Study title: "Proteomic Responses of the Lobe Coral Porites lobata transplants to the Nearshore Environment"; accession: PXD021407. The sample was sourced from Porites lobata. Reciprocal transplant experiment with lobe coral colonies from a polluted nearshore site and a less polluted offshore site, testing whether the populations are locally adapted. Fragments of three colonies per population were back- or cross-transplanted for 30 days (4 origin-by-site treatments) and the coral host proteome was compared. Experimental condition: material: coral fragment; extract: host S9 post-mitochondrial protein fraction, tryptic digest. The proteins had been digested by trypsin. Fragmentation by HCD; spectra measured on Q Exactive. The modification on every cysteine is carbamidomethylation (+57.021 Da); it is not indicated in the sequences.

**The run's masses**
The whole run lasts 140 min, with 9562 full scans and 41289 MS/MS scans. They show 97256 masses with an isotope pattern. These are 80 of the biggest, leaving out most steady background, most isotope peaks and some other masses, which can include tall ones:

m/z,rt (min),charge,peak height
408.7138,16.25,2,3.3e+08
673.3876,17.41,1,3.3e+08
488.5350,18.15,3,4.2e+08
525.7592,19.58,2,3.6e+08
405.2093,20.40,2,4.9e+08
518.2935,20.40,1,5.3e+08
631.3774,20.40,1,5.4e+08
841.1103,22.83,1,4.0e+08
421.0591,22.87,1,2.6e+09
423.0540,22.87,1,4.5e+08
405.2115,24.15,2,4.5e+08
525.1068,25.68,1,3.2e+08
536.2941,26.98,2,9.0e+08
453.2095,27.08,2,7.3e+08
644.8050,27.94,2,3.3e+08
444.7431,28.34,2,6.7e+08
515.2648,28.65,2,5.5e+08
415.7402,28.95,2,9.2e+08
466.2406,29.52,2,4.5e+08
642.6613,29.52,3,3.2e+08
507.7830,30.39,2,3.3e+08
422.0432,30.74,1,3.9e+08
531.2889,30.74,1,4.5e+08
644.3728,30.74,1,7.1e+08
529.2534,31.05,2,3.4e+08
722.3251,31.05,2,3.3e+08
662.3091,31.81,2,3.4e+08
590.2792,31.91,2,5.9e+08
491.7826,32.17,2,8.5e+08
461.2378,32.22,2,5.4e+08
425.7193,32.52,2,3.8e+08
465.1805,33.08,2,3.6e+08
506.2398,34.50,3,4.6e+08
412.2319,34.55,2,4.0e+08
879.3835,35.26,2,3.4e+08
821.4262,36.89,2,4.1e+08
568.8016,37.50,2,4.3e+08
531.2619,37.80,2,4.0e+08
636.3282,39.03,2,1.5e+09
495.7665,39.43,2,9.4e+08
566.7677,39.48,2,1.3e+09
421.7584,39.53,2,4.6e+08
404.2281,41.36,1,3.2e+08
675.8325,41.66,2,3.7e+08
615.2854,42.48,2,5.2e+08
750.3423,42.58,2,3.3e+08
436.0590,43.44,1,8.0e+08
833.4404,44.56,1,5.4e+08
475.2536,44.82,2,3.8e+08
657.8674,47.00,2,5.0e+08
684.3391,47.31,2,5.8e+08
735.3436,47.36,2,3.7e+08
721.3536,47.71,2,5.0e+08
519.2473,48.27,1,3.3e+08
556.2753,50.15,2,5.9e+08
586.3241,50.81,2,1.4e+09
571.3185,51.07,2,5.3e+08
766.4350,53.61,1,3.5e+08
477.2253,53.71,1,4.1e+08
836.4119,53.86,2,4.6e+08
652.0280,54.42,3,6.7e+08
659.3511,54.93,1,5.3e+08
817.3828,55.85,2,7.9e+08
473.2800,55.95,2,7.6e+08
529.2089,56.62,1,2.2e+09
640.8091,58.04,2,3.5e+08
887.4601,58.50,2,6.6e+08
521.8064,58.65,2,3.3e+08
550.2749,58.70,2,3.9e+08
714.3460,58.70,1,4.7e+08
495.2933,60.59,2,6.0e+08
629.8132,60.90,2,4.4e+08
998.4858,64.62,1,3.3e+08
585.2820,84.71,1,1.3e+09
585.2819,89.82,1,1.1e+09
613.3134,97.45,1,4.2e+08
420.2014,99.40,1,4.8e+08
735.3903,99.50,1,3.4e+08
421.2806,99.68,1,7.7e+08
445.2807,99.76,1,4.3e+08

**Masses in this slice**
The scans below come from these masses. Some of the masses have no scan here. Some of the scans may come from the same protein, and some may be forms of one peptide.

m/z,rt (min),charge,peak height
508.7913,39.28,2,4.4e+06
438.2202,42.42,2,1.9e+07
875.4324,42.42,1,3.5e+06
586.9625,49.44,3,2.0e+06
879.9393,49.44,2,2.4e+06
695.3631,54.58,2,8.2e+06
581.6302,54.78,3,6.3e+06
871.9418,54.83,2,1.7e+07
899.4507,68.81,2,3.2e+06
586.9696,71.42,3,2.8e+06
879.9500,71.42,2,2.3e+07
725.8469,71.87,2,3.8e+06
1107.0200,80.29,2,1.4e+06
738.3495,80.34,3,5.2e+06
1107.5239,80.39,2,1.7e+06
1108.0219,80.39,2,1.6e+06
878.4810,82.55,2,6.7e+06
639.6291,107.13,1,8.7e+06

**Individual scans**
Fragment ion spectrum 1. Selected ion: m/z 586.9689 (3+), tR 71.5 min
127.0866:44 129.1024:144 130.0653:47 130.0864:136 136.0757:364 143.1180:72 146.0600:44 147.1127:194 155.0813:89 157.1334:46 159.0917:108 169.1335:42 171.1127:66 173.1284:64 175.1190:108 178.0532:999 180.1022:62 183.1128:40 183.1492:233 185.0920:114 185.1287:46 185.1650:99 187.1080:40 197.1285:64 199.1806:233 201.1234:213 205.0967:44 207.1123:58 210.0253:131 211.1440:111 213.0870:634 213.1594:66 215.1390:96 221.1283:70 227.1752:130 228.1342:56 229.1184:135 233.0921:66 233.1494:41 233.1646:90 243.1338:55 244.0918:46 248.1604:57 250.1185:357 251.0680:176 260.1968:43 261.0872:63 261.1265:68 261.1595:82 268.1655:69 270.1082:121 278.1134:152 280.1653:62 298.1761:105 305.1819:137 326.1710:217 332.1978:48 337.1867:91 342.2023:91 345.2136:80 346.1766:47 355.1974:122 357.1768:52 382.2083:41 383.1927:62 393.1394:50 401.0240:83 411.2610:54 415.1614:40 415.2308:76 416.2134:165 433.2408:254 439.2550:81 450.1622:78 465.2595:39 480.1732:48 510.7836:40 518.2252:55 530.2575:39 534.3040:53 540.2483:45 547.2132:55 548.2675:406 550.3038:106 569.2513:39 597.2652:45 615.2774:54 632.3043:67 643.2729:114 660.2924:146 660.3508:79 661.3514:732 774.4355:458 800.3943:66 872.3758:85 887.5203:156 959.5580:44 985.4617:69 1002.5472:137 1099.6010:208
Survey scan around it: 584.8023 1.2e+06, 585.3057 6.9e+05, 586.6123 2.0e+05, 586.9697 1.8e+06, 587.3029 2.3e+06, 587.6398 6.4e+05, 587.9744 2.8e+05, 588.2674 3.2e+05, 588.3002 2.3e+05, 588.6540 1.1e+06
Peptide call: NYDGPIPDILIDQGTK
Estimated confidence: high, 99%
Peak annotations: 147.11 = y1, 248.16 = y2, 305.18 = y3, 433.24 = y4, 548.27 = y5, 661.35 = y6, 774.44 = y7, 887.52 = y8, 1002.55 = y9, 1099.60 = y10, 550.30 = y10^2, 278.11 = b2, 393.14 = b3, 450.16 = b4, 547.21 = b5, 660.29 = b6, 872.38 = b8, 985.46 = b9, 129.10 = y1-H2O, 130.09 = y1-NH3, 415.23 = y4-H2O, 416.21 = y4-NH3, 530.26 = y5-H2O, 261.09 = b2-NH3, 643.27 = b6-NH3, 250.12 = a2, 632.30 = a6, 268.17 = internal-GPI, 270.11 = internal-DGP, 326.17 = internal-IPD, 342.20 = internal-DIL, 357.18 = internal-IDQ, 383.19 = internal-DGPI, 439.26 = internal-IPDI, 136.08 = imm. Y

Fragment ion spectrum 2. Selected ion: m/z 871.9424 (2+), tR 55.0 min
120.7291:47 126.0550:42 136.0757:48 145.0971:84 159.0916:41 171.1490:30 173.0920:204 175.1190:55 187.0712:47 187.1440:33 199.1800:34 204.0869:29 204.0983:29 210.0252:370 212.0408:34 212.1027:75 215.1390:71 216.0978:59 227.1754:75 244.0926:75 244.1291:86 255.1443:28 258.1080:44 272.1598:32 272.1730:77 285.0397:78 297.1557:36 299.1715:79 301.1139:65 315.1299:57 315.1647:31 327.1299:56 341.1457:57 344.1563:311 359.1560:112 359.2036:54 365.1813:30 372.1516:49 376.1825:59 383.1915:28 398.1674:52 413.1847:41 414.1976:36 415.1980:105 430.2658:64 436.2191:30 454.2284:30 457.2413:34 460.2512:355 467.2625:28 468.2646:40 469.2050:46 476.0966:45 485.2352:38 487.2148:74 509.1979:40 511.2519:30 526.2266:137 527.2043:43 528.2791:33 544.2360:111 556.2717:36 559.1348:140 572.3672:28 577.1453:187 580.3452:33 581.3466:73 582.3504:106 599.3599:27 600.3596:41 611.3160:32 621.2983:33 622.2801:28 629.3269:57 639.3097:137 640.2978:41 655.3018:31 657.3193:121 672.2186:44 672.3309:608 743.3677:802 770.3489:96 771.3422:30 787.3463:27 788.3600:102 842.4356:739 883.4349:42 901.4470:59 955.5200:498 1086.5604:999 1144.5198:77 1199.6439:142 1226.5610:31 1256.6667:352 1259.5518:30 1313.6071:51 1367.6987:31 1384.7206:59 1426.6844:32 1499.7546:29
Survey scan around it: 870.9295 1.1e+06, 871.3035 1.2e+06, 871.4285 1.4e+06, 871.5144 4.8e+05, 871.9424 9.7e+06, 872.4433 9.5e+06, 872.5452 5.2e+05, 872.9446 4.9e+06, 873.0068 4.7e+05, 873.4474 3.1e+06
Peptide call: TAADQGIMIVAPDTSPR
Estimated confidence: high, 99%
Peak annotations: 175.12 = y1, 272.17 = y2, 359.20 = y3, 460.25 = y4, 672.33 = y6, 743.37 = y7, 842.44 = y8, 955.52 = y9, 1086.56 = y10, 1199.64 = y11, 1256.67 = y12, 1384.72 = y13, 1499.75 = y14, 173.09 = b2, 244.13 = b3, 359.16 = b4, 487.21 = b5, 544.24 = b6, 657.32 = b7, 788.36 = b8, 901.45 = b9, 255.14 = y2-NH3, 655.30 = y6-NH3, 1367.70 = y13-NH3, 341.15 = b4-H2O, 469.21 = b5-H2O, 526.23 = b6-H2O, 527.20 = b6-NH3, 639.31 = b7-H2O, 640.30 = b7-NH3, 770.35 = b8-H2O, 883.43 = b9-H2O, 145.10 = a2, 629.33 = a7, 187.07 = internal-AD, 216.10 = internal-DQ-CO, 244.09 = internal-DQ, 258.11 = internal-AAD, 299.17 = internal-QGI, 301.11 = internal-DQG, 315.13 = internal-ADQ, 372.15 = internal-ADQG, 383.19 = internal-VAPD, 414.20 = internal-DQGI

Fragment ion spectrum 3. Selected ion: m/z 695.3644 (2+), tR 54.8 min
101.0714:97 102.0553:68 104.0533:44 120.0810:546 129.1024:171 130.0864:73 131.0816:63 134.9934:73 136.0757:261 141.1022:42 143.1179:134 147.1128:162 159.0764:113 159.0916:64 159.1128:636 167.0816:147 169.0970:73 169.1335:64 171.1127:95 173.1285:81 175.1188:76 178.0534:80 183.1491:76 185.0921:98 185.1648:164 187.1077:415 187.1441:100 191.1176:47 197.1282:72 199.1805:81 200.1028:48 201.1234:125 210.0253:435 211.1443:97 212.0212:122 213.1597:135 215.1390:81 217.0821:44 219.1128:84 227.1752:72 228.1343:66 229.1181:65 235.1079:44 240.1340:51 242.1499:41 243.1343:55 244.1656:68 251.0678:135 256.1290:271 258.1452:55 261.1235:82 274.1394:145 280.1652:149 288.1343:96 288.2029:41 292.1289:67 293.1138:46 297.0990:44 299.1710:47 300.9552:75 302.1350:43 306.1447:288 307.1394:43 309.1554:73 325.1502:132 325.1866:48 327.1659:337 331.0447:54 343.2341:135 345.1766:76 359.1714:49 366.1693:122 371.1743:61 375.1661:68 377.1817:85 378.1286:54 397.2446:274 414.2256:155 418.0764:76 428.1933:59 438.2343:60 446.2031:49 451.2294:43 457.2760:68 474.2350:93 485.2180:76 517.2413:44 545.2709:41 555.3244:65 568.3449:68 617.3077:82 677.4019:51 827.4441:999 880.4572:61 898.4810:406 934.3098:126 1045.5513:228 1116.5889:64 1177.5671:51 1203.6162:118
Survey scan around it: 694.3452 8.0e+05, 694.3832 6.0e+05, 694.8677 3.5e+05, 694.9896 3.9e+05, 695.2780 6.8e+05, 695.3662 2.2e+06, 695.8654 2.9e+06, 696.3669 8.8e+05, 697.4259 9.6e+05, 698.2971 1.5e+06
Peptide call: SVSAFAPICNPVK
Estimated confidence: high, 99%
Peak annotations: 147.11 = y1, 343.23 = y3, 457.28 = y4, 617.31 = y5, 827.44 = y7, 414.23 = y7^2, 898.48 = y8, 1045.55 = y9, 1116.59 = y10, 1203.62 = y11, 187.11 = b2, 274.14 = b3, 345.18 = b4, 129.10 = y1-H2O, 130.09 = y1-NH3, 169.10 = b2-H2O, 256.13 = b3-H2O, 327.17 = b4-H2O, 474.24 = b5-H2O, 545.27 = b6-H2O, 159.11 = a2, 131.08 = internal-SA-CO, 159.08 = internal-SA, 169.13 = internal-PV-CO, 183.15 = internal-PI-CO, 191.12 = internal-AF-CO, 197.13 = internal-PV, 211.14 = internal-PI, 219.11 = internal-AF, 240.13 = internal-VSA-H2O, 258.15 = internal-VSA, 288.13 = internal-SAF-H2O, 306.14 = internal-SAF, 371.17 = internal-PIC, 377.18 = internal-SAFA, 485.22 = internal-PICN, 120.08 = imm. F

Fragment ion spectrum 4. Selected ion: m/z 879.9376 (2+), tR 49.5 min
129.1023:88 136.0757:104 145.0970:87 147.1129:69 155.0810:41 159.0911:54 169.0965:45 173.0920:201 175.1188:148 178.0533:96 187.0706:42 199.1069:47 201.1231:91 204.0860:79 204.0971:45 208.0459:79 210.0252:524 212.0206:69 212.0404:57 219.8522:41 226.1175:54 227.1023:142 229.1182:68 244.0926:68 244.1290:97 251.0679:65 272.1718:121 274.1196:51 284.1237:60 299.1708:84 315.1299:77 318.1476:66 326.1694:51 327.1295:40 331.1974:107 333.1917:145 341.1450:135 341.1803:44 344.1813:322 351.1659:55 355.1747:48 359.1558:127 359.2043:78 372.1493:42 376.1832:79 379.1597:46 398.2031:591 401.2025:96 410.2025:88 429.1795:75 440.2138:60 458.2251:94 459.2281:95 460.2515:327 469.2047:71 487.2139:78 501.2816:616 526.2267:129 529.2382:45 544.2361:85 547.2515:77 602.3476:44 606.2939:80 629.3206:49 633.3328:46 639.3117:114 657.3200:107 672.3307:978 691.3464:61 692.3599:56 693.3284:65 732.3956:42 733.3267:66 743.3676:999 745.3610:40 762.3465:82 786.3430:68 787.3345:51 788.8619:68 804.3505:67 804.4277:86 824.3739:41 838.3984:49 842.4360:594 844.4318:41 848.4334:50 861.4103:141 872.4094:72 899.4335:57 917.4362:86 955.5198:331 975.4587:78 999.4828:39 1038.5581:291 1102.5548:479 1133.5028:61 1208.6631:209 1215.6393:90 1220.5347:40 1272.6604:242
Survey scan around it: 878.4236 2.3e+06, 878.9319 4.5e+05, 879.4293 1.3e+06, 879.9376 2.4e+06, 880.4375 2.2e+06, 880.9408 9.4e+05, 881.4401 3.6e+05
Against scan 2, the neutral mass is about 15.99 Da heavier. Recurring here: scan 2's y1, y2, y3, y4, y6, y7, y8 and y9. Moved by the same mass: scan 2's b8 to 804.35, b9 to 917.44, y10 to 1102.55, y11 to 1215.64, y12 to 1272.66.
Peptide call: TAADQGIM[+15.9949]IVAPDTSPR
Estimated confidence: high, 99%
Peak annotations: 175.12 = y1, 272.17 = y2, 359.20 = y3, 460.25 = y4, 672.33 = y6, 743.37 = y7, 842.44 = y8, 955.52 = y9, 1102.55 = y10, 1215.64 = y11, 1272.66 = y12, 173.09 = b2, 244.13 = b3, 359.16 = b4, 487.21 = b5, 544.24 = b6, 657.32 = b7, 804.35 = b8, 917.44 = b9, 1038.56 = y10-CH4SO, 1208.66 = y12-CH4SO, 155.08 = b2-H2O, 226.12 = b3-H2O, 341.15 = b4-H2O, 469.20 = b5-H2O, 526.23 = b6-H2O, 639.31 = b7-H2O, 786.34 = b8-H2O, 787.33 = b8-NH3, 899.43 = b9-H2O, 999.48 = b10-NH3, 145.10 = a2, 629.32 = a7, 169.10 = internal-AP, 187.07 = internal-AD, 244.09 = internal-DQ, 284.12 = internal-APD, 299.17 = internal-QGI, 315.13 = internal-ADQ, 318.15 = internal-GIM[+15.9949], 372.15 = internal-ADQG

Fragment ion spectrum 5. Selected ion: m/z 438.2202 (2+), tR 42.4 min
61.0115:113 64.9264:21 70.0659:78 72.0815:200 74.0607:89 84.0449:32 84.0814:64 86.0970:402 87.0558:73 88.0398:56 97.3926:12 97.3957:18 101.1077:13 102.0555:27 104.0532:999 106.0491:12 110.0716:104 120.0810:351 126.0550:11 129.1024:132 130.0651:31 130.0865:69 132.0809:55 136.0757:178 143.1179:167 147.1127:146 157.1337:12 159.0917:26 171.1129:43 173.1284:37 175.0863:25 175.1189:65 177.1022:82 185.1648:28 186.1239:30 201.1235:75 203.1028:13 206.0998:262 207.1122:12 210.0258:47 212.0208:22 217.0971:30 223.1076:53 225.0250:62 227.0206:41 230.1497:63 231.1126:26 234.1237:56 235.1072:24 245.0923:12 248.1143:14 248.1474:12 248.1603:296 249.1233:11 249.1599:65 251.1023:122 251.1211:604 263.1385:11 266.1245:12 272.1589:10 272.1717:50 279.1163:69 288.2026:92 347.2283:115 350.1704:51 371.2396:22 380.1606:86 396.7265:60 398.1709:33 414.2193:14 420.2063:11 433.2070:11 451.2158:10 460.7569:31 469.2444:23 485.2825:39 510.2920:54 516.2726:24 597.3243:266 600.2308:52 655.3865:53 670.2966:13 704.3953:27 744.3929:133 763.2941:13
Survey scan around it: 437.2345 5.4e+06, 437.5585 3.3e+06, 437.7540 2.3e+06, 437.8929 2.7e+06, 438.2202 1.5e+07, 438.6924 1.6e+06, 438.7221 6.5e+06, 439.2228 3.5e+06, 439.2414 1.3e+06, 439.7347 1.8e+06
Peptide call: MFSYVTK
Estimated confidence: high, 99%
Peak annotations: 147.11 = y1, 248.16 = y2, 347.23 = y3, 510.29 = y4, 597.32 = y5, 744.39 = y6, 279.12 = b2, 129.10 = y1-H2O, 130.09 = y1-NH3, 230.15 = y2-H2O, 251.12 = a2, 173.13 = internal-VT-CO, 201.12 = internal-VT, 207.11 = internal-FS-CO, 217.10 = internal-FS-H2O, 223.11 = internal-SY-CO, 235.11 = internal-FS, 251.10 = internal-SY, 263.14 = internal-YV, 350.17 = internal-SYV, 380.16 = internal-FSY-H2O, 398.17 = internal-FSY, 451.22 = internal-SYVT, 72.08 = imm. V, 74.06 = imm. T, 84.08 = imm. K-NH3, 101.11 = imm. K, 104.05 = imm. M, 120.08 = imm. F, 136.08 = imm. Y

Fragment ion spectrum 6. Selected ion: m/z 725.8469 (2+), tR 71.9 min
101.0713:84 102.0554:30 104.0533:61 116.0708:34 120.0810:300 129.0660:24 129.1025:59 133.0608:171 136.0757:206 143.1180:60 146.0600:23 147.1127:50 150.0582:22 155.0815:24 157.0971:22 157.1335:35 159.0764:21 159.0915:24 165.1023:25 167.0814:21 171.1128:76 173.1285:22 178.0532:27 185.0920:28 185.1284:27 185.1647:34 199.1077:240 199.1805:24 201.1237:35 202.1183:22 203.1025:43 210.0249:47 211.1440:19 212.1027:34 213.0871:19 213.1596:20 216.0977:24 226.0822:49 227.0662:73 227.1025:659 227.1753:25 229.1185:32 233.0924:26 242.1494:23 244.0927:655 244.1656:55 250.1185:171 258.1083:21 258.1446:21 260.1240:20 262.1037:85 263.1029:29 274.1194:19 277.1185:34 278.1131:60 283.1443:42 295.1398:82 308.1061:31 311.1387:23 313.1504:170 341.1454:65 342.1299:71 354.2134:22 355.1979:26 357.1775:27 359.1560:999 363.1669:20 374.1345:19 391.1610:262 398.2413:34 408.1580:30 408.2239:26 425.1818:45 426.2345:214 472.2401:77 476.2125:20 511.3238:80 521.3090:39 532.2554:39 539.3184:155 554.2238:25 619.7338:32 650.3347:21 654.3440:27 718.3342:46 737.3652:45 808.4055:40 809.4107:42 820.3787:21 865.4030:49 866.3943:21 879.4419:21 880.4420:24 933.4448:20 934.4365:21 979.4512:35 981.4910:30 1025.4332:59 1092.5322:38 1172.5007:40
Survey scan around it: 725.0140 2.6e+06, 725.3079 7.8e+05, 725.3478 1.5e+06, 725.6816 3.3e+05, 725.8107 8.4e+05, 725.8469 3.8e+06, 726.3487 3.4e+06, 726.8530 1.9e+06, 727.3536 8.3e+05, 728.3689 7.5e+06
Peptide call: DQFYPSQLLPEN
Estimated confidence: high, 99%
Peak annotations: 133.06 = y1, 262.10 = y2, 359.16 = y3, 472.24 = y4, 244.09 = b2, 391.16 = b3, 554.22 = b4, 979.45 = b8, 1092.53 = b9, 341.15 = y3-H2O, 342.13 = y3-NH3, 880.44 = y8-NH3, 226.08 = b2-H2O, 227.07 = b2-NH3, 374.13 = b3-NH3, 216.10 = a2, 363.17 = a3, 157.10 = internal-PS-CO, 167.08 = internal-PS-H2O, 185.09 = internal-PS, 199.11 = internal-PE-CO, 199.18 = internal-LL-CO, 211.14 = internal-LP, 227.10 = internal-PE, 227.18 = internal-LL, 242.15 = internal-QL, 283.14 = internal-FY-CO, 295.14 = internal-PSQ-H2O, 311.14 = internal-FY, 313.15 = internal-PSQ, 426.23 = internal-PSQL, 476.21 = internal-YPSQ, 539.32 = internal-PSQLL, 101.07 = imm. Q, 102.06 = imm. E, 120.08 = imm. F, 136.08 = imm. Y

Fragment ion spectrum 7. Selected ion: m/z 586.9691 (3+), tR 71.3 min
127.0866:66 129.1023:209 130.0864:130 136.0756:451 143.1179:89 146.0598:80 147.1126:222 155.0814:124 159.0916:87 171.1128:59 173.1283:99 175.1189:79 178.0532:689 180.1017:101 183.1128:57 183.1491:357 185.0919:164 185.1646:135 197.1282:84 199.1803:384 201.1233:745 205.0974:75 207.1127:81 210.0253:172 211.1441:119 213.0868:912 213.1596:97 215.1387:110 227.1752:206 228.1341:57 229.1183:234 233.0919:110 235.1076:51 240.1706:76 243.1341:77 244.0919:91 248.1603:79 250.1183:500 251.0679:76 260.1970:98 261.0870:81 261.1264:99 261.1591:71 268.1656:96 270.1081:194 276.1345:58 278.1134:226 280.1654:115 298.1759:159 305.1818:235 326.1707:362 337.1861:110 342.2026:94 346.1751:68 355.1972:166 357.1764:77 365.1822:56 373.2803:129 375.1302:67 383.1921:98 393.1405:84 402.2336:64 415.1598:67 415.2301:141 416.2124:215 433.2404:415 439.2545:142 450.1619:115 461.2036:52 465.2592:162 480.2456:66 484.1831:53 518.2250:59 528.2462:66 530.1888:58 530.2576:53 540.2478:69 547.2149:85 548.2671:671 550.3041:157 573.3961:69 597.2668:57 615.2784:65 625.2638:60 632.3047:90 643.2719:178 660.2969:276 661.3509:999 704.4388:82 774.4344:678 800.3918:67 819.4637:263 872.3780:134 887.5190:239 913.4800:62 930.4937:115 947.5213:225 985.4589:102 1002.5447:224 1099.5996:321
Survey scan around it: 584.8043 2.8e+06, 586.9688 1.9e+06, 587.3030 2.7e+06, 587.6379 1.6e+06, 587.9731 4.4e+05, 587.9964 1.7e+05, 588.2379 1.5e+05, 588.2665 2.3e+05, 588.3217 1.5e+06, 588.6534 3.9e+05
The same precursor as scan 1 and at about the same time. Shared peaks include scan 1's y4, y5, y6, y7, y8, y9, y10 and y10^2.
Peptide call: NYDGPIPDILIDQGTK
Estimated confidence: high, 99%
Peak annotations: 147.11 = y1, 248.16 = y2, 305.18 = y3, 433.24 = y4, 548.27 = y5, 661.35 = y6, 774.43 = y7, 887.52 = y8, 1002.54 = y9, 1099.60 = y10, 550.30 = y10^2, 278.11 = b2, 393.14 = b3, 450.16 = b4, 547.21 = b5, 660.30 = b6, 872.38 = b8, 985.46 = b9, 129.10 = y1-H2O, 130.09 = y1-NH3, 415.23 = y4-H2O, 416.21 = y4-NH3, 530.26 = y5-H2O, 261.09 = b2-NH3, 375.13 = b3-H2O, 530.19 = b5-NH3, 643.27 = b6-NH3, 250.12 = a2, 632.30 = a6, 127.09 = internal-GP-CO, 155.08 = internal-GP, 183.15 = internal-PI-CO, 185.09 = internal-PD-CO, 199.18 = internal-IL-CO, 201.12 = internal-DI-CO, 211.14 = internal-PI, 213.09 = internal-PD, 227.18 = internal-IL, 229.12 = internal-DI, 244.09 = internal-DQ, 268.17 = internal-GPI, 270.11 = internal-DGP, 326.17 = internal-IPD, 342.20 = internal-DIL, 357.18 = internal-IDQ, 383.19 = internal-DGPI, 439.25 = internal-IPDI, 136.08 = imm. Y

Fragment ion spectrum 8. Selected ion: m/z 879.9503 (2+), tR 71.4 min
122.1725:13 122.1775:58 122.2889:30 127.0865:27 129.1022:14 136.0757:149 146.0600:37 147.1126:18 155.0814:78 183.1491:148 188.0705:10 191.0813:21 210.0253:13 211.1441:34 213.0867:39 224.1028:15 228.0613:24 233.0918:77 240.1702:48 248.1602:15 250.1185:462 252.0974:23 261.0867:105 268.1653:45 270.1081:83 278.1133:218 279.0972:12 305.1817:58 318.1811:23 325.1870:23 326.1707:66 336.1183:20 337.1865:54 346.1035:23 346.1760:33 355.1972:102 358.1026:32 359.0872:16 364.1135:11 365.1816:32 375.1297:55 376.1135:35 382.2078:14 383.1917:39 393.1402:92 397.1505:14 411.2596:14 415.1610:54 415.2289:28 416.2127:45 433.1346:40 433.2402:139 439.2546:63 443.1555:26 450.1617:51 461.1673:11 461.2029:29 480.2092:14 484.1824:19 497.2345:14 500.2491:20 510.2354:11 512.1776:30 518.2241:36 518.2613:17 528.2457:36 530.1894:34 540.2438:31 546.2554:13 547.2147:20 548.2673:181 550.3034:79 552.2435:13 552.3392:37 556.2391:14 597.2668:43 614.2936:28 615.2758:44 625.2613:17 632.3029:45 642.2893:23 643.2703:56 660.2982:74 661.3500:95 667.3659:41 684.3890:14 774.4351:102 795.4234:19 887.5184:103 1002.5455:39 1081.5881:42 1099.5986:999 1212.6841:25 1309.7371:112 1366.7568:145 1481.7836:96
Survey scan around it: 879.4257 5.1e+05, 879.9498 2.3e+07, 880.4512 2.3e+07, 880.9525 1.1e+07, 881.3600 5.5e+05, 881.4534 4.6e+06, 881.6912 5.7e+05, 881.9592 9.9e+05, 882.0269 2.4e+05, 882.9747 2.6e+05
Same neutral mass as scan 7, at another charge and at about the same time. The peaks in common include that scan's y4, y5, y6, y7, y8, y9, y10 and y10^2.
Peptide call: NYDGPIPDILIDQGTK
Estimated confidence: high, 99%
Peak annotations: 147.11 = y1, 248.16 = y2, 305.18 = y3, 433.24 = y4, 548.27 = y5, 661.35 = y6, 774.44 = y7, 887.52 = y8, 1002.55 = y9, 1099.60 = y10, 550.30 = y10^2, 1212.68 = y11, 1309.74 = y12, 1366.76 = y13, 1481.78 = y14, 278.11 = b2, 393.14 = b3, 450.16 = b4, 547.21 = b5, 660.30 = b6, 129.10 = y1-H2O, 415.23 = y4-H2O, 416.21 = y4-NH3, 1081.59 = y10-H2O, 261.09 = b2-NH3, 375.13 = b3-H2O, 376.11 = b3-NH3, 433.13 = b4-NH3, 530.19 = b5-NH3, 642.29 = b6-H2O, 643.27 = b6-NH3, 250.12 = a2, 632.30 = a6, 127.09 = internal-GP-CO, 155.08 = internal-GP, 183.15 = internal-PI-CO, 211.14 = internal-PI, 213.09 = internal-PD, 268.17 = internal-GPI, 270.11 = internal-DGP, 279.10 = internal-YD, 326.17 = internal-IPD, 336.12 = internal-YDG, 383.19 = internal-DGPI, 439.25 = internal-IPDI, 552.34 = internal-PDILI, 667.37 = internal-PDILID, 136.08 = imm. Y

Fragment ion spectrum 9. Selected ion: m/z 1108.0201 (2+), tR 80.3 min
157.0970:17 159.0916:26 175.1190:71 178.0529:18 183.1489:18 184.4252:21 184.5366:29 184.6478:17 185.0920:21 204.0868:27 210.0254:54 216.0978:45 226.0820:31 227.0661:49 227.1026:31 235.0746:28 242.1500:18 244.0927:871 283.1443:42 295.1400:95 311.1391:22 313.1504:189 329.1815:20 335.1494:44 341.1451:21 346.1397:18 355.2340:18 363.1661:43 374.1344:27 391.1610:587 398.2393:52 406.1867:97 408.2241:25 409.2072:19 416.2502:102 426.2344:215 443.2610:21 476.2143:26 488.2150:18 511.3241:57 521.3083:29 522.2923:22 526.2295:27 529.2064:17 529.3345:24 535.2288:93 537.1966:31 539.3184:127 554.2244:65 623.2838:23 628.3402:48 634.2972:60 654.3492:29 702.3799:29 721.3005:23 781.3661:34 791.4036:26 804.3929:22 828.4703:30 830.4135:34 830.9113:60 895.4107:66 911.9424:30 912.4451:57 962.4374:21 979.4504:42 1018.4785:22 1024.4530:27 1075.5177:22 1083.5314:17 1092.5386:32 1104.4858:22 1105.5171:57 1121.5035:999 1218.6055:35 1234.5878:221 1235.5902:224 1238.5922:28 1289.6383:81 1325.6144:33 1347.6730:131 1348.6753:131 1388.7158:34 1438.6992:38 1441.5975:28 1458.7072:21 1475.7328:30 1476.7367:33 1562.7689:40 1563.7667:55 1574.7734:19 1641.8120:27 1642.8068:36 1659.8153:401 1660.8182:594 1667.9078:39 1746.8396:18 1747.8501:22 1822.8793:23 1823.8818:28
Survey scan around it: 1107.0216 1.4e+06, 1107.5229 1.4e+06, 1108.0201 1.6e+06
Peptide call: DQFYPSQLLPENFVEACR with an M+2 precursor
Estimated confidence: high, 99%
Peak annotations: 175.12 = y1, 335.15 = y2, 406.19 = y3, 535.23 = y4, 634.30 = y5, 781.37 = y6, 895.41 = y7, 1024.45 = y8, 1121.50 = y9, 1234.59 = y10, 1347.67 = y11, 1475.73 = y12, 1562.77 = y13, 1659.82 = y14, 830.41 = y14^2, 1822.88 = y15, 911.94 = y15^2, 244.09 = b2, 391.16 = b3, 554.22 = b4, 979.45 = b8, 1092.54 = b9, 1104.49 = y9-NH3, 1458.71 = y12-NH3, 1641.81 = y14-H2O, 226.08 = b2-H2O, 227.07 = b2-NH3, 374.13 = b3-NH3, 537.20 = b4-NH3, 1075.52 = b9-NH3, 216.10 = a2, 363.17 = a3, 526.23 = a4, 157.10 = internal-PS-CO, 185.09 = internal-PS, 227.10 = internal-PE, 242.15 = internal-QL, 283.14 = internal-FY-CO, 295.14 = internal-PSQ-H2O, 311.14 = internal-FY, 313.15 = internal-PSQ, 329.18 = internal-SQL, 341.15 = internal-PEN, 355.23 = internal-QLL, 426.23 = internal-PSQL, 476.21 = internal-YPSQ, 488.22 = internal-PENF, 539.32 = internal-PSQLL, 830.91 = y14^2 iso1, 912.45 = y15^2 iso1, 1235.59 = y10 iso1, 1348.68 = y11 iso1, 1476.74 = y12 iso1, 1563.77 = y13 iso1, 1642.81 = y14-H2O iso1, 1660.82 = y14 iso1, 1823.88 = y15 iso1

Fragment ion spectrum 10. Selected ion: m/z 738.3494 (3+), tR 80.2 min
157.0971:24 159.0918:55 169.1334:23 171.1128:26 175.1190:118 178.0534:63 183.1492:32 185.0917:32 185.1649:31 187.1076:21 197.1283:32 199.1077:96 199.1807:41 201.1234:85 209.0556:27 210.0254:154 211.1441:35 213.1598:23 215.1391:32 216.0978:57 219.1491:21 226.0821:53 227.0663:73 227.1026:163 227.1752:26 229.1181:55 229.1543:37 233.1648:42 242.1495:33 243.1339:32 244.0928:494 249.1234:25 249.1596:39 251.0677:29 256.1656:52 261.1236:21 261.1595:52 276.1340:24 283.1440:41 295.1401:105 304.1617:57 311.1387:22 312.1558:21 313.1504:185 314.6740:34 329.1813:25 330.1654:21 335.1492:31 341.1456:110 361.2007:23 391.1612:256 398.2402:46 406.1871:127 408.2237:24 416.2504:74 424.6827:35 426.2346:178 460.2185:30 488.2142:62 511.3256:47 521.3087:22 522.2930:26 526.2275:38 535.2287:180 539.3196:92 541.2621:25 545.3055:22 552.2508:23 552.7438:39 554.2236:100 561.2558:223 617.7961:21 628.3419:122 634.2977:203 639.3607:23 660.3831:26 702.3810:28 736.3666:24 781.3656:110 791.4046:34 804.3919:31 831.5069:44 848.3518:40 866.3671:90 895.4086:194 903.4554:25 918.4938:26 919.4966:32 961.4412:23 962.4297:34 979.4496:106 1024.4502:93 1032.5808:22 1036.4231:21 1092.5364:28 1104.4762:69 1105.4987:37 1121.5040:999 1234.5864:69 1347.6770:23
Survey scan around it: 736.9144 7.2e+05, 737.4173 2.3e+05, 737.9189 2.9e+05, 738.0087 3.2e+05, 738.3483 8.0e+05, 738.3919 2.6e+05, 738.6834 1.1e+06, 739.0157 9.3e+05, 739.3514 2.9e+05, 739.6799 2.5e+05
Relative to scan 6, the neutral mass is about 762.35 Da heavier. Shared peaks include that scan's b2, b3, b4, b8 and b9. Moved by the same mass: scan 6's y1 to 895.41 (y7 here), y2 to 1024.45 (y8 here), y3 to 1121.50 (y9 here), y4 to 1234.59 (y10 here).
Peptide call: DQFYPSQLLPENFVEACR
Estimated confidence: high, 99%
Peak annotations: 175.12 = y1, 335.15 = y2, 406.19 = y3, 535.23 = y4, 634.30 = y5, 781.37 = y6, 895.41 = y7, 1024.45 = y8, 1121.50 = y9, 561.26 = y9^2, 1234.59 = y10, 617.80 = y10^2, 1347.68 = y11, 244.09 = b2, 391.16 = b3, 554.22 = b4, 866.37 = b7, 979.45 = b8, 1092.54 = b9, 1104.48 = y9-NH3, 552.25 = y9-H2O^2, 552.74 = y9-NH3^2, 226.08 = b2-H2O, 227.07 = b2-NH3, 848.35 = b7-H2O, 961.44 = b8-H2O, 962.43 = b8-NH3, 216.10 = a2, 526.23 = a4, 157.10 = internal-PS-CO, 183.15 = internal-LP-CO, 185.09 = internal-PS, 199.11 = internal-PE-CO, 199.18 = internal-LL-CO, 201.12 = internal-VE-CO, 211.14 = internal-LP, 227.10 = internal-PE, 227.18 = internal-LL, 229.12 = internal-VE, 242.15 = internal-QL, 261.12 = internal-YP, 276.13 = internal-QF, 283.14 = internal-FY-CO, 295.14 = internal-PSQ-H2O, 311.14 = internal-FY, 313.15 = internal-PSQ, 329.18 = internal-SQL, 341.15 = internal-PEN, 426.23 = internal-PSQL, 488.21 = internal-PENF, 539.32 = internal-PSQLL

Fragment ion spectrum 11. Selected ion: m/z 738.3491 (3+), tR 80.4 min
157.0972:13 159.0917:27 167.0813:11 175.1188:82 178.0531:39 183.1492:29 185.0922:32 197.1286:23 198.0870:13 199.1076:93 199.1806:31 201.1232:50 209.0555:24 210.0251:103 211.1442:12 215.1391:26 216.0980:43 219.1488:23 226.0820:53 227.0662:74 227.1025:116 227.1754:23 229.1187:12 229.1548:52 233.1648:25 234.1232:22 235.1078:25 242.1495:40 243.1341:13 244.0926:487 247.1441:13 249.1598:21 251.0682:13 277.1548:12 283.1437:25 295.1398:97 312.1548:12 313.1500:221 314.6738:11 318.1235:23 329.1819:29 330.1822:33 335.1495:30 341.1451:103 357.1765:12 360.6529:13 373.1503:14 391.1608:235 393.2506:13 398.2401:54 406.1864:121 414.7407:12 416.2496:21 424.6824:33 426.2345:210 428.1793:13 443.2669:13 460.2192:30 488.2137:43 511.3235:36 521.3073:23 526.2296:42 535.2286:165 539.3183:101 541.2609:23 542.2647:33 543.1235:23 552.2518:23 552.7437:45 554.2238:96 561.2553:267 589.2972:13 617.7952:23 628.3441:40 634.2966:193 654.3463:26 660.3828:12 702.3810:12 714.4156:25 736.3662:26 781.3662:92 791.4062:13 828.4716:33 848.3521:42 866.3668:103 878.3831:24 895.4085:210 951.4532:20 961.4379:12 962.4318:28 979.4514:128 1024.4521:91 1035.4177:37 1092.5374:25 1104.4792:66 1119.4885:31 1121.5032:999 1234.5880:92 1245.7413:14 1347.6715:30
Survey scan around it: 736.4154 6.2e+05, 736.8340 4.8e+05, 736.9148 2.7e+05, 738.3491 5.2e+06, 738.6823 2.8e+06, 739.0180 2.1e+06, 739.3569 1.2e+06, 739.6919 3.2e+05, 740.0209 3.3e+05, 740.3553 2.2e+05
The same precursor as scan 10 and at about the same time. The peaks in common include scan 10's y6, y7, y8, y9, y9^2, y10, y10^2 and y11.
Peptide call: DQFYPSQLLPENFVEACR
Estimated confidence: high, 99%
Peak annotations: 175.12 = y1, 335.15 = y2, 406.19 = y3, 535.23 = y4, 634.30 = y5, 781.37 = y6, 895.41 = y7, 1024.45 = y8, 1121.50 = y9, 561.26 = y9^2, 1234.59 = y10, 617.80 = y10^2, 1347.67 = y11, 244.09 = b2, 391.16 = b3, 554.22 = b4, 866.37 = b7, 979.45 = b8, 1092.54 = b9, 318.12 = y2-NH3, 878.38 = y7-NH3, 1104.48 = y9-NH3, 552.25 = y9-H2O^2, 552.74 = y9-NH3^2, 226.08 = b2-H2O, 227.07 = b2-NH3, 373.15 = b3-H2O, 848.35 = b7-H2O, 961.44 = b8-H2O, 962.43 = b8-NH3, 216.10 = a2, 526.23 = a4, 951.45 = a8, 157.10 = internal-PS-CO, 167.08 = internal-PS-H2O, 183.15 = internal-LP-CO, 185.09 = internal-PS, 199.11 = internal-PE-CO, 199.18 = internal-LL-CO, 201.12 = internal-VE-CO, 211.14 = internal-LP, 219.15 = internal-FV-CO, 227.10 = internal-PE, 227.18 = internal-LL, 229.12 = internal-VE, 242.15 = internal-QL, 247.14 = internal-FV, 295.14 = internal-PSQ-H2O, 313.15 = internal-PSQ, 329.18 = internal-SQL, 341.15 = internal-PEN, 426.23 = internal-PSQL, 488.21 = internal-PENF, 539.32 = internal-PSQLL

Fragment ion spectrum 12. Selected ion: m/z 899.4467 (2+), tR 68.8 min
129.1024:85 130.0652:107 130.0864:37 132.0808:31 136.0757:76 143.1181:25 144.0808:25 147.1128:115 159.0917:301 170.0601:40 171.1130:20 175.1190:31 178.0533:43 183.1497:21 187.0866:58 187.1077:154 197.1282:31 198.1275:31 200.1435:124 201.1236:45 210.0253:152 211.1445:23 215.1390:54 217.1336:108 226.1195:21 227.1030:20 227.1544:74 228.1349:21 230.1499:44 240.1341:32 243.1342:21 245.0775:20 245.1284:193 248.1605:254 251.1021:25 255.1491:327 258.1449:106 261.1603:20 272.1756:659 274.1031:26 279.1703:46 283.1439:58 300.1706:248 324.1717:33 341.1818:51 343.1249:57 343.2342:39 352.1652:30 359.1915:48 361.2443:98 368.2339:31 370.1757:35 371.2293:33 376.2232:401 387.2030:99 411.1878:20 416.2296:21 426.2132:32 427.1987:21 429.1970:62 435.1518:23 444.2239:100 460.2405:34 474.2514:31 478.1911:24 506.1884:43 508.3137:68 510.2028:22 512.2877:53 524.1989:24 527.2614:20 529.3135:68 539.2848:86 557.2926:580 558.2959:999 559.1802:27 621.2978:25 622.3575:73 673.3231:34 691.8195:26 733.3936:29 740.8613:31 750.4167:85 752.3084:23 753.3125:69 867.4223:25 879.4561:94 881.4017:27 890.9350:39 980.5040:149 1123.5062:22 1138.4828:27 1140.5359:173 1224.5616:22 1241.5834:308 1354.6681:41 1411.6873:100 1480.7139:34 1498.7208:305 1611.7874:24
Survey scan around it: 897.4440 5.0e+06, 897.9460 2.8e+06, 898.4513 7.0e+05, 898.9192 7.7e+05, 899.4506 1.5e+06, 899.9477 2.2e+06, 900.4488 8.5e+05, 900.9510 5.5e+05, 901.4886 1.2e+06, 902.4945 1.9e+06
Peptide call: WLSGLTCTEQNFITK
Estimated confidence: high, 99%
Peak annotations: 147.11 = y1, 248.16 = y2, 361.24 = y3, 508.31 = y4, 622.36 = y5, 750.42 = y6, 879.46 = y7, 980.50 = y8, 1140.54 = y9, 1241.58 = y10, 621.30 = y10^2, 1354.67 = y11, 1411.69 = y12, 1498.72 = y13, 300.17 = b2, 387.20 = b3, 444.22 = b4, 129.10 = y1-H2O, 130.09 = y1-NH3, 230.15 = y2-H2O, 343.23 = y3-H2O, 733.39 = y6-NH3, 1123.51 = y9-NH3, 1224.56 = y10-NH3, 1480.71 = y13-H2O, 740.86 = y13-H2O^2, 426.21 = b4-H2O, 272.18 = a2, 416.23 = a4, 890.94 = precursor-NH3^2, 143.12 = internal-GL-CO, 171.11 = internal-GL, 197.13 = internal-LT-H2O, 201.12 = internal-LS, 215.14 = internal-LT, 240.13 = internal-LSG-H2O, 258.14 = internal-LSG, 261.16 = internal-FI, 359.19 = internal-SGLT, 371.23 = internal-LSGL, 159.09 = imm. W

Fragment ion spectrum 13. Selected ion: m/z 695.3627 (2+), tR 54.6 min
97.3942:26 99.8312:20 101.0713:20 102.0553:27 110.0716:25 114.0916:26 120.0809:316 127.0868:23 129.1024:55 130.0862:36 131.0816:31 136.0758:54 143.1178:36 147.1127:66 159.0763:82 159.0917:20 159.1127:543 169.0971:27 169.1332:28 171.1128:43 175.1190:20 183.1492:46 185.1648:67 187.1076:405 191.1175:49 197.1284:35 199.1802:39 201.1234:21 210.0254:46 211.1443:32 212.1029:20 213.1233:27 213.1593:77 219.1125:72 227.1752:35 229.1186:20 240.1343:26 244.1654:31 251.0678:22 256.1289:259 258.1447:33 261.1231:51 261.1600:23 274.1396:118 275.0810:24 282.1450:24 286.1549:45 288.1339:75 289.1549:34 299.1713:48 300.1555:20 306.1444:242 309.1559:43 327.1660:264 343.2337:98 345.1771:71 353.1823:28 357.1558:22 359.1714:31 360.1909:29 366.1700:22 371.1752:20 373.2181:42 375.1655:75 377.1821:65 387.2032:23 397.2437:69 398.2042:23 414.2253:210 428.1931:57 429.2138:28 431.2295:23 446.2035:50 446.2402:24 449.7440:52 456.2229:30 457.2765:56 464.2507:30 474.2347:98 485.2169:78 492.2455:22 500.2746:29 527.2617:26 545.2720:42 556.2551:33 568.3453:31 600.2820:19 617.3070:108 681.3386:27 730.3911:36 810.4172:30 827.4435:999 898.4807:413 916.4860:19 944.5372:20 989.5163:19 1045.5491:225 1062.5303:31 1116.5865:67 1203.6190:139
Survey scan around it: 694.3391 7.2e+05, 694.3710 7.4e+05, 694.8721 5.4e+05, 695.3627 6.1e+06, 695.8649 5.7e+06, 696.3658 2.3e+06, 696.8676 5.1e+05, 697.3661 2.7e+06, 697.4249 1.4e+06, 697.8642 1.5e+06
Same precursor as scan 3 and at about the same time. The peaks in common include scan 3's y4, y5, y7, y7^2, y8, y9, y10 and y11.
Peptide call: SVSAFAPICNPVK
Estimated confidence: high, 99%
Peak annotations: 147.11 = y1, 343.23 = y3, 457.28 = y4, 617.31 = y5, 730.39 = y6, 827.44 = y7, 414.23 = y7^2, 898.48 = y8, 449.74 = y8^2, 1045.55 = y9, 1116.59 = y10, 1203.62 = y11, 187.11 = b2, 274.14 = b3, 345.18 = b4, 492.25 = b5, 129.10 = y1-H2O, 130.09 = y1-NH3, 600.28 = y5-NH3, 810.42 = y7-NH3, 169.10 = b2-H2O, 256.13 = b3-H2O, 327.17 = b4-H2O, 474.23 = b5-H2O, 545.27 = b6-H2O, 159.11 = a2, 464.25 = a5, 131.08 = internal-SA-CO, 159.08 = internal-SA, 169.13 = internal-PV-CO, 183.15 = internal-PI-CO, 191.12 = internal-AF-CO, 197.13 = internal-PV, 211.14 = internal-PI, 212.10 = internal-NP, 219.11 = internal-AF, 240.13 = internal-VSA-H2O, 258.14 = internal-VSA, 275.08 = internal-CN, 288.13 = internal-SAF-H2O, 306.14 = internal-SAF, 371.18 = internal-PIC, 377.18 = internal-SAFA, 387.20 = internal-AFAP, 485.22 = internal-PICN, 681.34 = internal-PICNPV, 120.08 = imm. F

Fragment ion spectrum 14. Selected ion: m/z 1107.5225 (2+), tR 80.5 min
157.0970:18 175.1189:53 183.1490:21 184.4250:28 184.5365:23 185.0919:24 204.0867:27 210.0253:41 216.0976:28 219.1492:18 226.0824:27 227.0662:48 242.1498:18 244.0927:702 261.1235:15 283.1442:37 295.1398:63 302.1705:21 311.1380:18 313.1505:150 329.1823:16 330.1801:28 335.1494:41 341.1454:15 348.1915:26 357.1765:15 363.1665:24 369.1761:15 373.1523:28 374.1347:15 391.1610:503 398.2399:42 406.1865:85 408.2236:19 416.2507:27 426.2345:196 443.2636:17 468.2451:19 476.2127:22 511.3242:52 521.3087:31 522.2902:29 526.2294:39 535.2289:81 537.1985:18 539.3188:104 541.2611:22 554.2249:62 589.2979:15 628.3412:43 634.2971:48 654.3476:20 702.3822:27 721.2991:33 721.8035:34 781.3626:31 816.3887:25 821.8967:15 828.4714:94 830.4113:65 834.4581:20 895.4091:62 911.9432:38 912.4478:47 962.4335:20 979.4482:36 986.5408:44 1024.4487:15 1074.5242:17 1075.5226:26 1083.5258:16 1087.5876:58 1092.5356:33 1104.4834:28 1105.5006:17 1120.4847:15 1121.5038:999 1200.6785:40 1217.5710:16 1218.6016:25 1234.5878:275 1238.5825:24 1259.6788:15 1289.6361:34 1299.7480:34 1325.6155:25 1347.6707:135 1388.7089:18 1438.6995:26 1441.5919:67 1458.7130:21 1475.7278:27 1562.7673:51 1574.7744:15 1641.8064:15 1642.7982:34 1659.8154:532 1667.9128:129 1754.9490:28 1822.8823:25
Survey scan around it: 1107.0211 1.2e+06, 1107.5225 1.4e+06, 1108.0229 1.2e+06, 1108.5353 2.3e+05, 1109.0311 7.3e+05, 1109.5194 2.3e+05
Peptide call: DQFYPSQLLPENFVEACR with an M+1 precursor
Estimated confidence: high, 99%
Peak annotations: 175.12 = y1, 335.15 = y2, 406.19 = y3, 535.23 = y4, 634.30 = y5, 781.36 = y6, 895.41 = y7, 1024.45 = y8, 1121.50 = y9, 1234.59 = y10, 1347.67 = y11, 1475.73 = y12, 1562.77 = y13, 1659.82 = y14, 830.41 = y14^2, 1822.88 = y15, 911.94 = y15^2, 244.09 = b2, 391.16 = b3, 554.22 = b4, 979.45 = b8, 1092.54 = b9, 1104.48 = y9-NH3, 1217.57 = y10-NH3, 1458.71 = y12-NH3, 1641.81 = y14-H2O, 1642.80 = y14-NH3, 821.90 = y14-NH3^2, 226.08 = b2-H2O, 227.07 = b2-NH3, 373.15 = b3-H2O, 374.13 = b3-NH3, 537.20 = b4-NH3, 962.43 = b8-NH3, 1074.52 = b9-H2O, 216.10 = a2, 363.17 = a3, 526.23 = a4, 157.10 = internal-PS-CO, 185.09 = internal-PS, 242.15 = internal-QL, 261.12 = internal-YP, 283.14 = internal-FY-CO, 295.14 = internal-PSQ-H2O, 311.14 = internal-FY, 313.15 = internal-PSQ, 329.18 = internal-SQL, 341.15 = internal-PEN, 426.23 = internal-PSQL, 476.21 = internal-YPSQ, 539.32 = internal-PSQLL, 912.45 = y15^2 iso1, 1075.52 = b9-H2O iso1

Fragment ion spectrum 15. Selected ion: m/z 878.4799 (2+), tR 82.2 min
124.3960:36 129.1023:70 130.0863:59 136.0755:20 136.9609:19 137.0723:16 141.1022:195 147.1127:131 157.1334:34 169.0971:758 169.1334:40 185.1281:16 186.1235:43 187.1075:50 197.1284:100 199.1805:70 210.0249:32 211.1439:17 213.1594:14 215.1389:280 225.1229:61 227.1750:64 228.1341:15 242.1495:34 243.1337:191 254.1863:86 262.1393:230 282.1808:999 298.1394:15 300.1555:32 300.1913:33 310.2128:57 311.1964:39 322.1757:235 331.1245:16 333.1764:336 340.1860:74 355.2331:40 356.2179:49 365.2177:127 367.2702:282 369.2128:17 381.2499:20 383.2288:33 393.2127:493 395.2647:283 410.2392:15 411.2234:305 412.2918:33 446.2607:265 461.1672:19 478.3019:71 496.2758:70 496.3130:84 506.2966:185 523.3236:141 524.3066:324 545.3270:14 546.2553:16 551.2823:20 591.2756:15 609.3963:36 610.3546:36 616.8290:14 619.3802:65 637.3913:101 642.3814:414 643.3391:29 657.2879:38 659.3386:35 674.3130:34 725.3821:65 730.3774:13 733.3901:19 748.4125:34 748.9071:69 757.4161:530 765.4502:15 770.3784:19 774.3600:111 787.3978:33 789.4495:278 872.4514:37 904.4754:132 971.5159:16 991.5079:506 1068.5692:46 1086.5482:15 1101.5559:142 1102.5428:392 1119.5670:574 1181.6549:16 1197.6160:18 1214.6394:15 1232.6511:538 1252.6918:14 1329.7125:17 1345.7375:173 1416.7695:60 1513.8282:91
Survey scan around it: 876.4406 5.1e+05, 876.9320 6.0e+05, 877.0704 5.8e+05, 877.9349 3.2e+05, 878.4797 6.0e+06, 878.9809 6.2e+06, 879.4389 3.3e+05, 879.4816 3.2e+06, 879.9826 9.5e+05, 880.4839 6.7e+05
Peptide call: ELPALIQSN[+0.9840]FPVLADK
Estimated confidence: high, 99%
Peak annotations: 147.11 = y1, 262.14 = y2, 333.18 = y3, 446.26 = y4, 545.33 = y5, 642.38 = y6, 789.45 = y7, 904.48 = y8, 991.51 = y9, 1119.57 = y10, 1232.65 = y11, 616.83 = y11^2, 1345.74 = y12, 1416.77 = y13, 1513.83 = y14, 757.42 = y14^2, 243.13 = b2, 340.19 = b3, 411.22 = b4, 524.31 = b5, 637.39 = b6, 765.45 = b7, 129.10 = y1-H2O, 130.09 = y1-NH3, 1101.56 = y10-H2O, 1102.54 = y10-NH3, 551.28 = y10-H2O^2, 1214.64 = y11-H2O, 748.91 = y14-NH3^2, 225.12 = b2-H2O, 322.18 = b3-H2O, 393.21 = b4-H2O, 506.30 = b5-H2O, 619.38 = b6-H2O, 215.14 = a2, 383.23 = a4, 496.31 = a5, 609.40 = a6, 141.10 = internal-PA-CO, 157.13 = internal-AL-CO, 169.10 = internal-PA, 169.13 = internal-PV-CO, 185.13 = internal-AL, 197.13 = internal-PV, 199.18 = internal-LI-CO, 211.14 = internal-LP, 213.16 = internal-VL, 227.18 = internal-LI, 242.15 = internal-IQ, 282.18 = internal-LPA, 300.16 = internal-LAD, 310.21 = internal-PVL, 331.12 = internal-QSN[+0.9840], 355.23 = internal-LIQ, 381.25 = internal-PVLA, 395.26 = internal-LPAL, 496.28 = internal-PVLAD, 523.32 = internal-PALIQ, 610.35 = internal-PALIQS

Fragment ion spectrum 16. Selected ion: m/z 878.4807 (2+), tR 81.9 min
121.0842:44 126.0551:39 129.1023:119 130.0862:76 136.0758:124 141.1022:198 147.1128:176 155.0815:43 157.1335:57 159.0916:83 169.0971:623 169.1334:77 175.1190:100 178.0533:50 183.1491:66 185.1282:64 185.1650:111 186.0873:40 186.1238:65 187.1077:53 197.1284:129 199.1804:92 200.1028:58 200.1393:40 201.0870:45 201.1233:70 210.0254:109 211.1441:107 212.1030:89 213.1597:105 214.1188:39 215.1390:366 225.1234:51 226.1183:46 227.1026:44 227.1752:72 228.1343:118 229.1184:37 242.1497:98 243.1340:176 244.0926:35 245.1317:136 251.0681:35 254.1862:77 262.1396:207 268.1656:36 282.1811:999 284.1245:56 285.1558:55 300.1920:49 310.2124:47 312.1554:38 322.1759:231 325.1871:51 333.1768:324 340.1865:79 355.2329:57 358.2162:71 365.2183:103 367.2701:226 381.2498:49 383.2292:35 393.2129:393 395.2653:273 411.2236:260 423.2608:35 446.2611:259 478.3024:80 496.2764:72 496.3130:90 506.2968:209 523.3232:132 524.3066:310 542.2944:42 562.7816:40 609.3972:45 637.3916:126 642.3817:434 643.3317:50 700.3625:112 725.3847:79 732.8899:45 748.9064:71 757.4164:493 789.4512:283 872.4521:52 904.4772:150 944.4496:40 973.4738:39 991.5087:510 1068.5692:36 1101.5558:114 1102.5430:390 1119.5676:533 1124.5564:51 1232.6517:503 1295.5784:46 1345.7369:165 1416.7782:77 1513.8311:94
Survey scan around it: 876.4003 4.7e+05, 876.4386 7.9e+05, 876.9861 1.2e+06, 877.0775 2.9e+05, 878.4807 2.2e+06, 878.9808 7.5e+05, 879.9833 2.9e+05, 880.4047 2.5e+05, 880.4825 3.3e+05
Same precursor as scan 15 and at about the same time. Recurring here: scan 15's y8, y9, y10, y11, y12, y13, y14 and y14^2.
Peptide call: ELPALIQSN[+0.9840]FPVLADK
Estimated confidence: high, 99%
Peak annotations: 147.11 = y1, 262.14 = y2, 333.18 = y3, 446.26 = y4, 642.38 = y6, 789.45 = y7, 904.48 = y8, 991.51 = y9, 1119.57 = y10, 1232.65 = y11, 1345.74 = y12, 1416.78 = y13, 1513.83 = y14, 757.42 = y14^2, 243.13 = b2, 340.19 = b3, 411.22 = b4, 524.31 = b5, 637.39 = b6, 129.10 = y1-H2O, 130.09 = y1-NH3, 1101.56 = y10-H2O, 1102.54 = y10-NH3, 748.91 = y14-NH3^2, 225.12 = b2-H2O, 322.18 = b3-H2O, 393.21 = b4-H2O, 506.30 = b5-H2O, 215.14 = a2, 383.23 = a4, 496.31 = a5, 609.40 = a6, 141.10 = internal-PA-CO, 157.13 = internal-AL-CO, 169.10 = internal-PA, 169.13 = internal-PV-CO, 183.15 = internal-LP-CO, 185.13 = internal-AL, 185.17 = internal-VL-CO, 197.13 = internal-PV, 199.18 = internal-LI-CO, 211.14 = internal-LP, 213.16 = internal-VL, 227.18 = internal-LI, 242.15 = internal-IQ, 282.18 = internal-LPA, 310.21 = internal-PVL, 355.23 = internal-LIQ, 381.25 = internal-PVLA, 395.27 = internal-LPAL, 496.28 = internal-PVLAD, 523.32 = internal-PALIQ

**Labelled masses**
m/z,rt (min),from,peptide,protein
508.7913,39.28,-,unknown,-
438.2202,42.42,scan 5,MFSYVTK,S-formylglutathione hydrolase (A0ABN8NE96)
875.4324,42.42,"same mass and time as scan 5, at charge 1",MFSYVTK,S-formylglutathione hydrolase (A0ABN8NE96)
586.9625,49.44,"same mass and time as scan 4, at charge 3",TAADQGIM[+15.9949]IVAPDTSPR,S-formylglutathione hydrolase (A0ABN8NE96)
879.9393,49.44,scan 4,TAADQGIM[+15.9949]IVAPDTSPR,S-formylglutathione hydrolase (A0ABN8NE96)
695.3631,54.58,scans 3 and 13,SVSAFAPICNPVK,S-formylglutathione hydrolase (A0ABN8NE96)
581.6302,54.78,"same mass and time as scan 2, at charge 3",TAADQGIMIVAPDTSPR,S-formylglutathione hydrolase (A0ABN8NE96)
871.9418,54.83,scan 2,TAADQGIMIVAPDTSPR,S-formylglutathione hydrolase (A0ABN8NE96)
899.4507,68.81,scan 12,WLSGLTCTEQNFITK,S-formylglutathione hydrolase (A0ABN8NE96)
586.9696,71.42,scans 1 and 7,NYDGPIPDILIDQGTK,S-formylglutathione hydrolase (A0ABN8NE96)
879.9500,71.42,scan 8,NYDGPIPDILIDQGTK,S-formylglutathione hydrolase (A0ABN8NE96)
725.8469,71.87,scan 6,DQFYPSQLLPEN,S-formylglutathione hydrolase (A0ABN8NE96)
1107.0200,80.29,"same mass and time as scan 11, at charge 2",DQFYPSQLLPENFVEACR,S-formylglutathione hydrolase (A0ABN8NE96)
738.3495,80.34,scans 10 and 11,DQFYPSQLLPENFVEACR,S-formylglutathione hydrolase (A0ABN8NE96)
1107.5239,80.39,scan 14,DQFYPSQLLPENFVEACR with an M+1 precursor,S-formylglutathione hydrolase (A0ABN8NE96)
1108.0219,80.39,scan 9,DQFYPSQLLPENFVEACR with an M+2 precursor,S-formylglutathione hydrolase (A0ABN8NE96)
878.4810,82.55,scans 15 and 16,ELPALIQSN[+0.9840]FPVLADK,S-formylglutathione hydrolase (A0ABN8NE96)
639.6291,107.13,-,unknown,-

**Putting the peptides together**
- Scans 1, 2, 3, 4, 5, 6, 7, 8, 9, 10, 11, 12, 13, 14, 15 and 16: 8 peptides of S-formylglutathione hydrolase (PLOB_00013607, A0ABN8NE96). These scans cover residues 50-64, 70-86, 120-142, 168-180 and 210-243 of its 281 residues.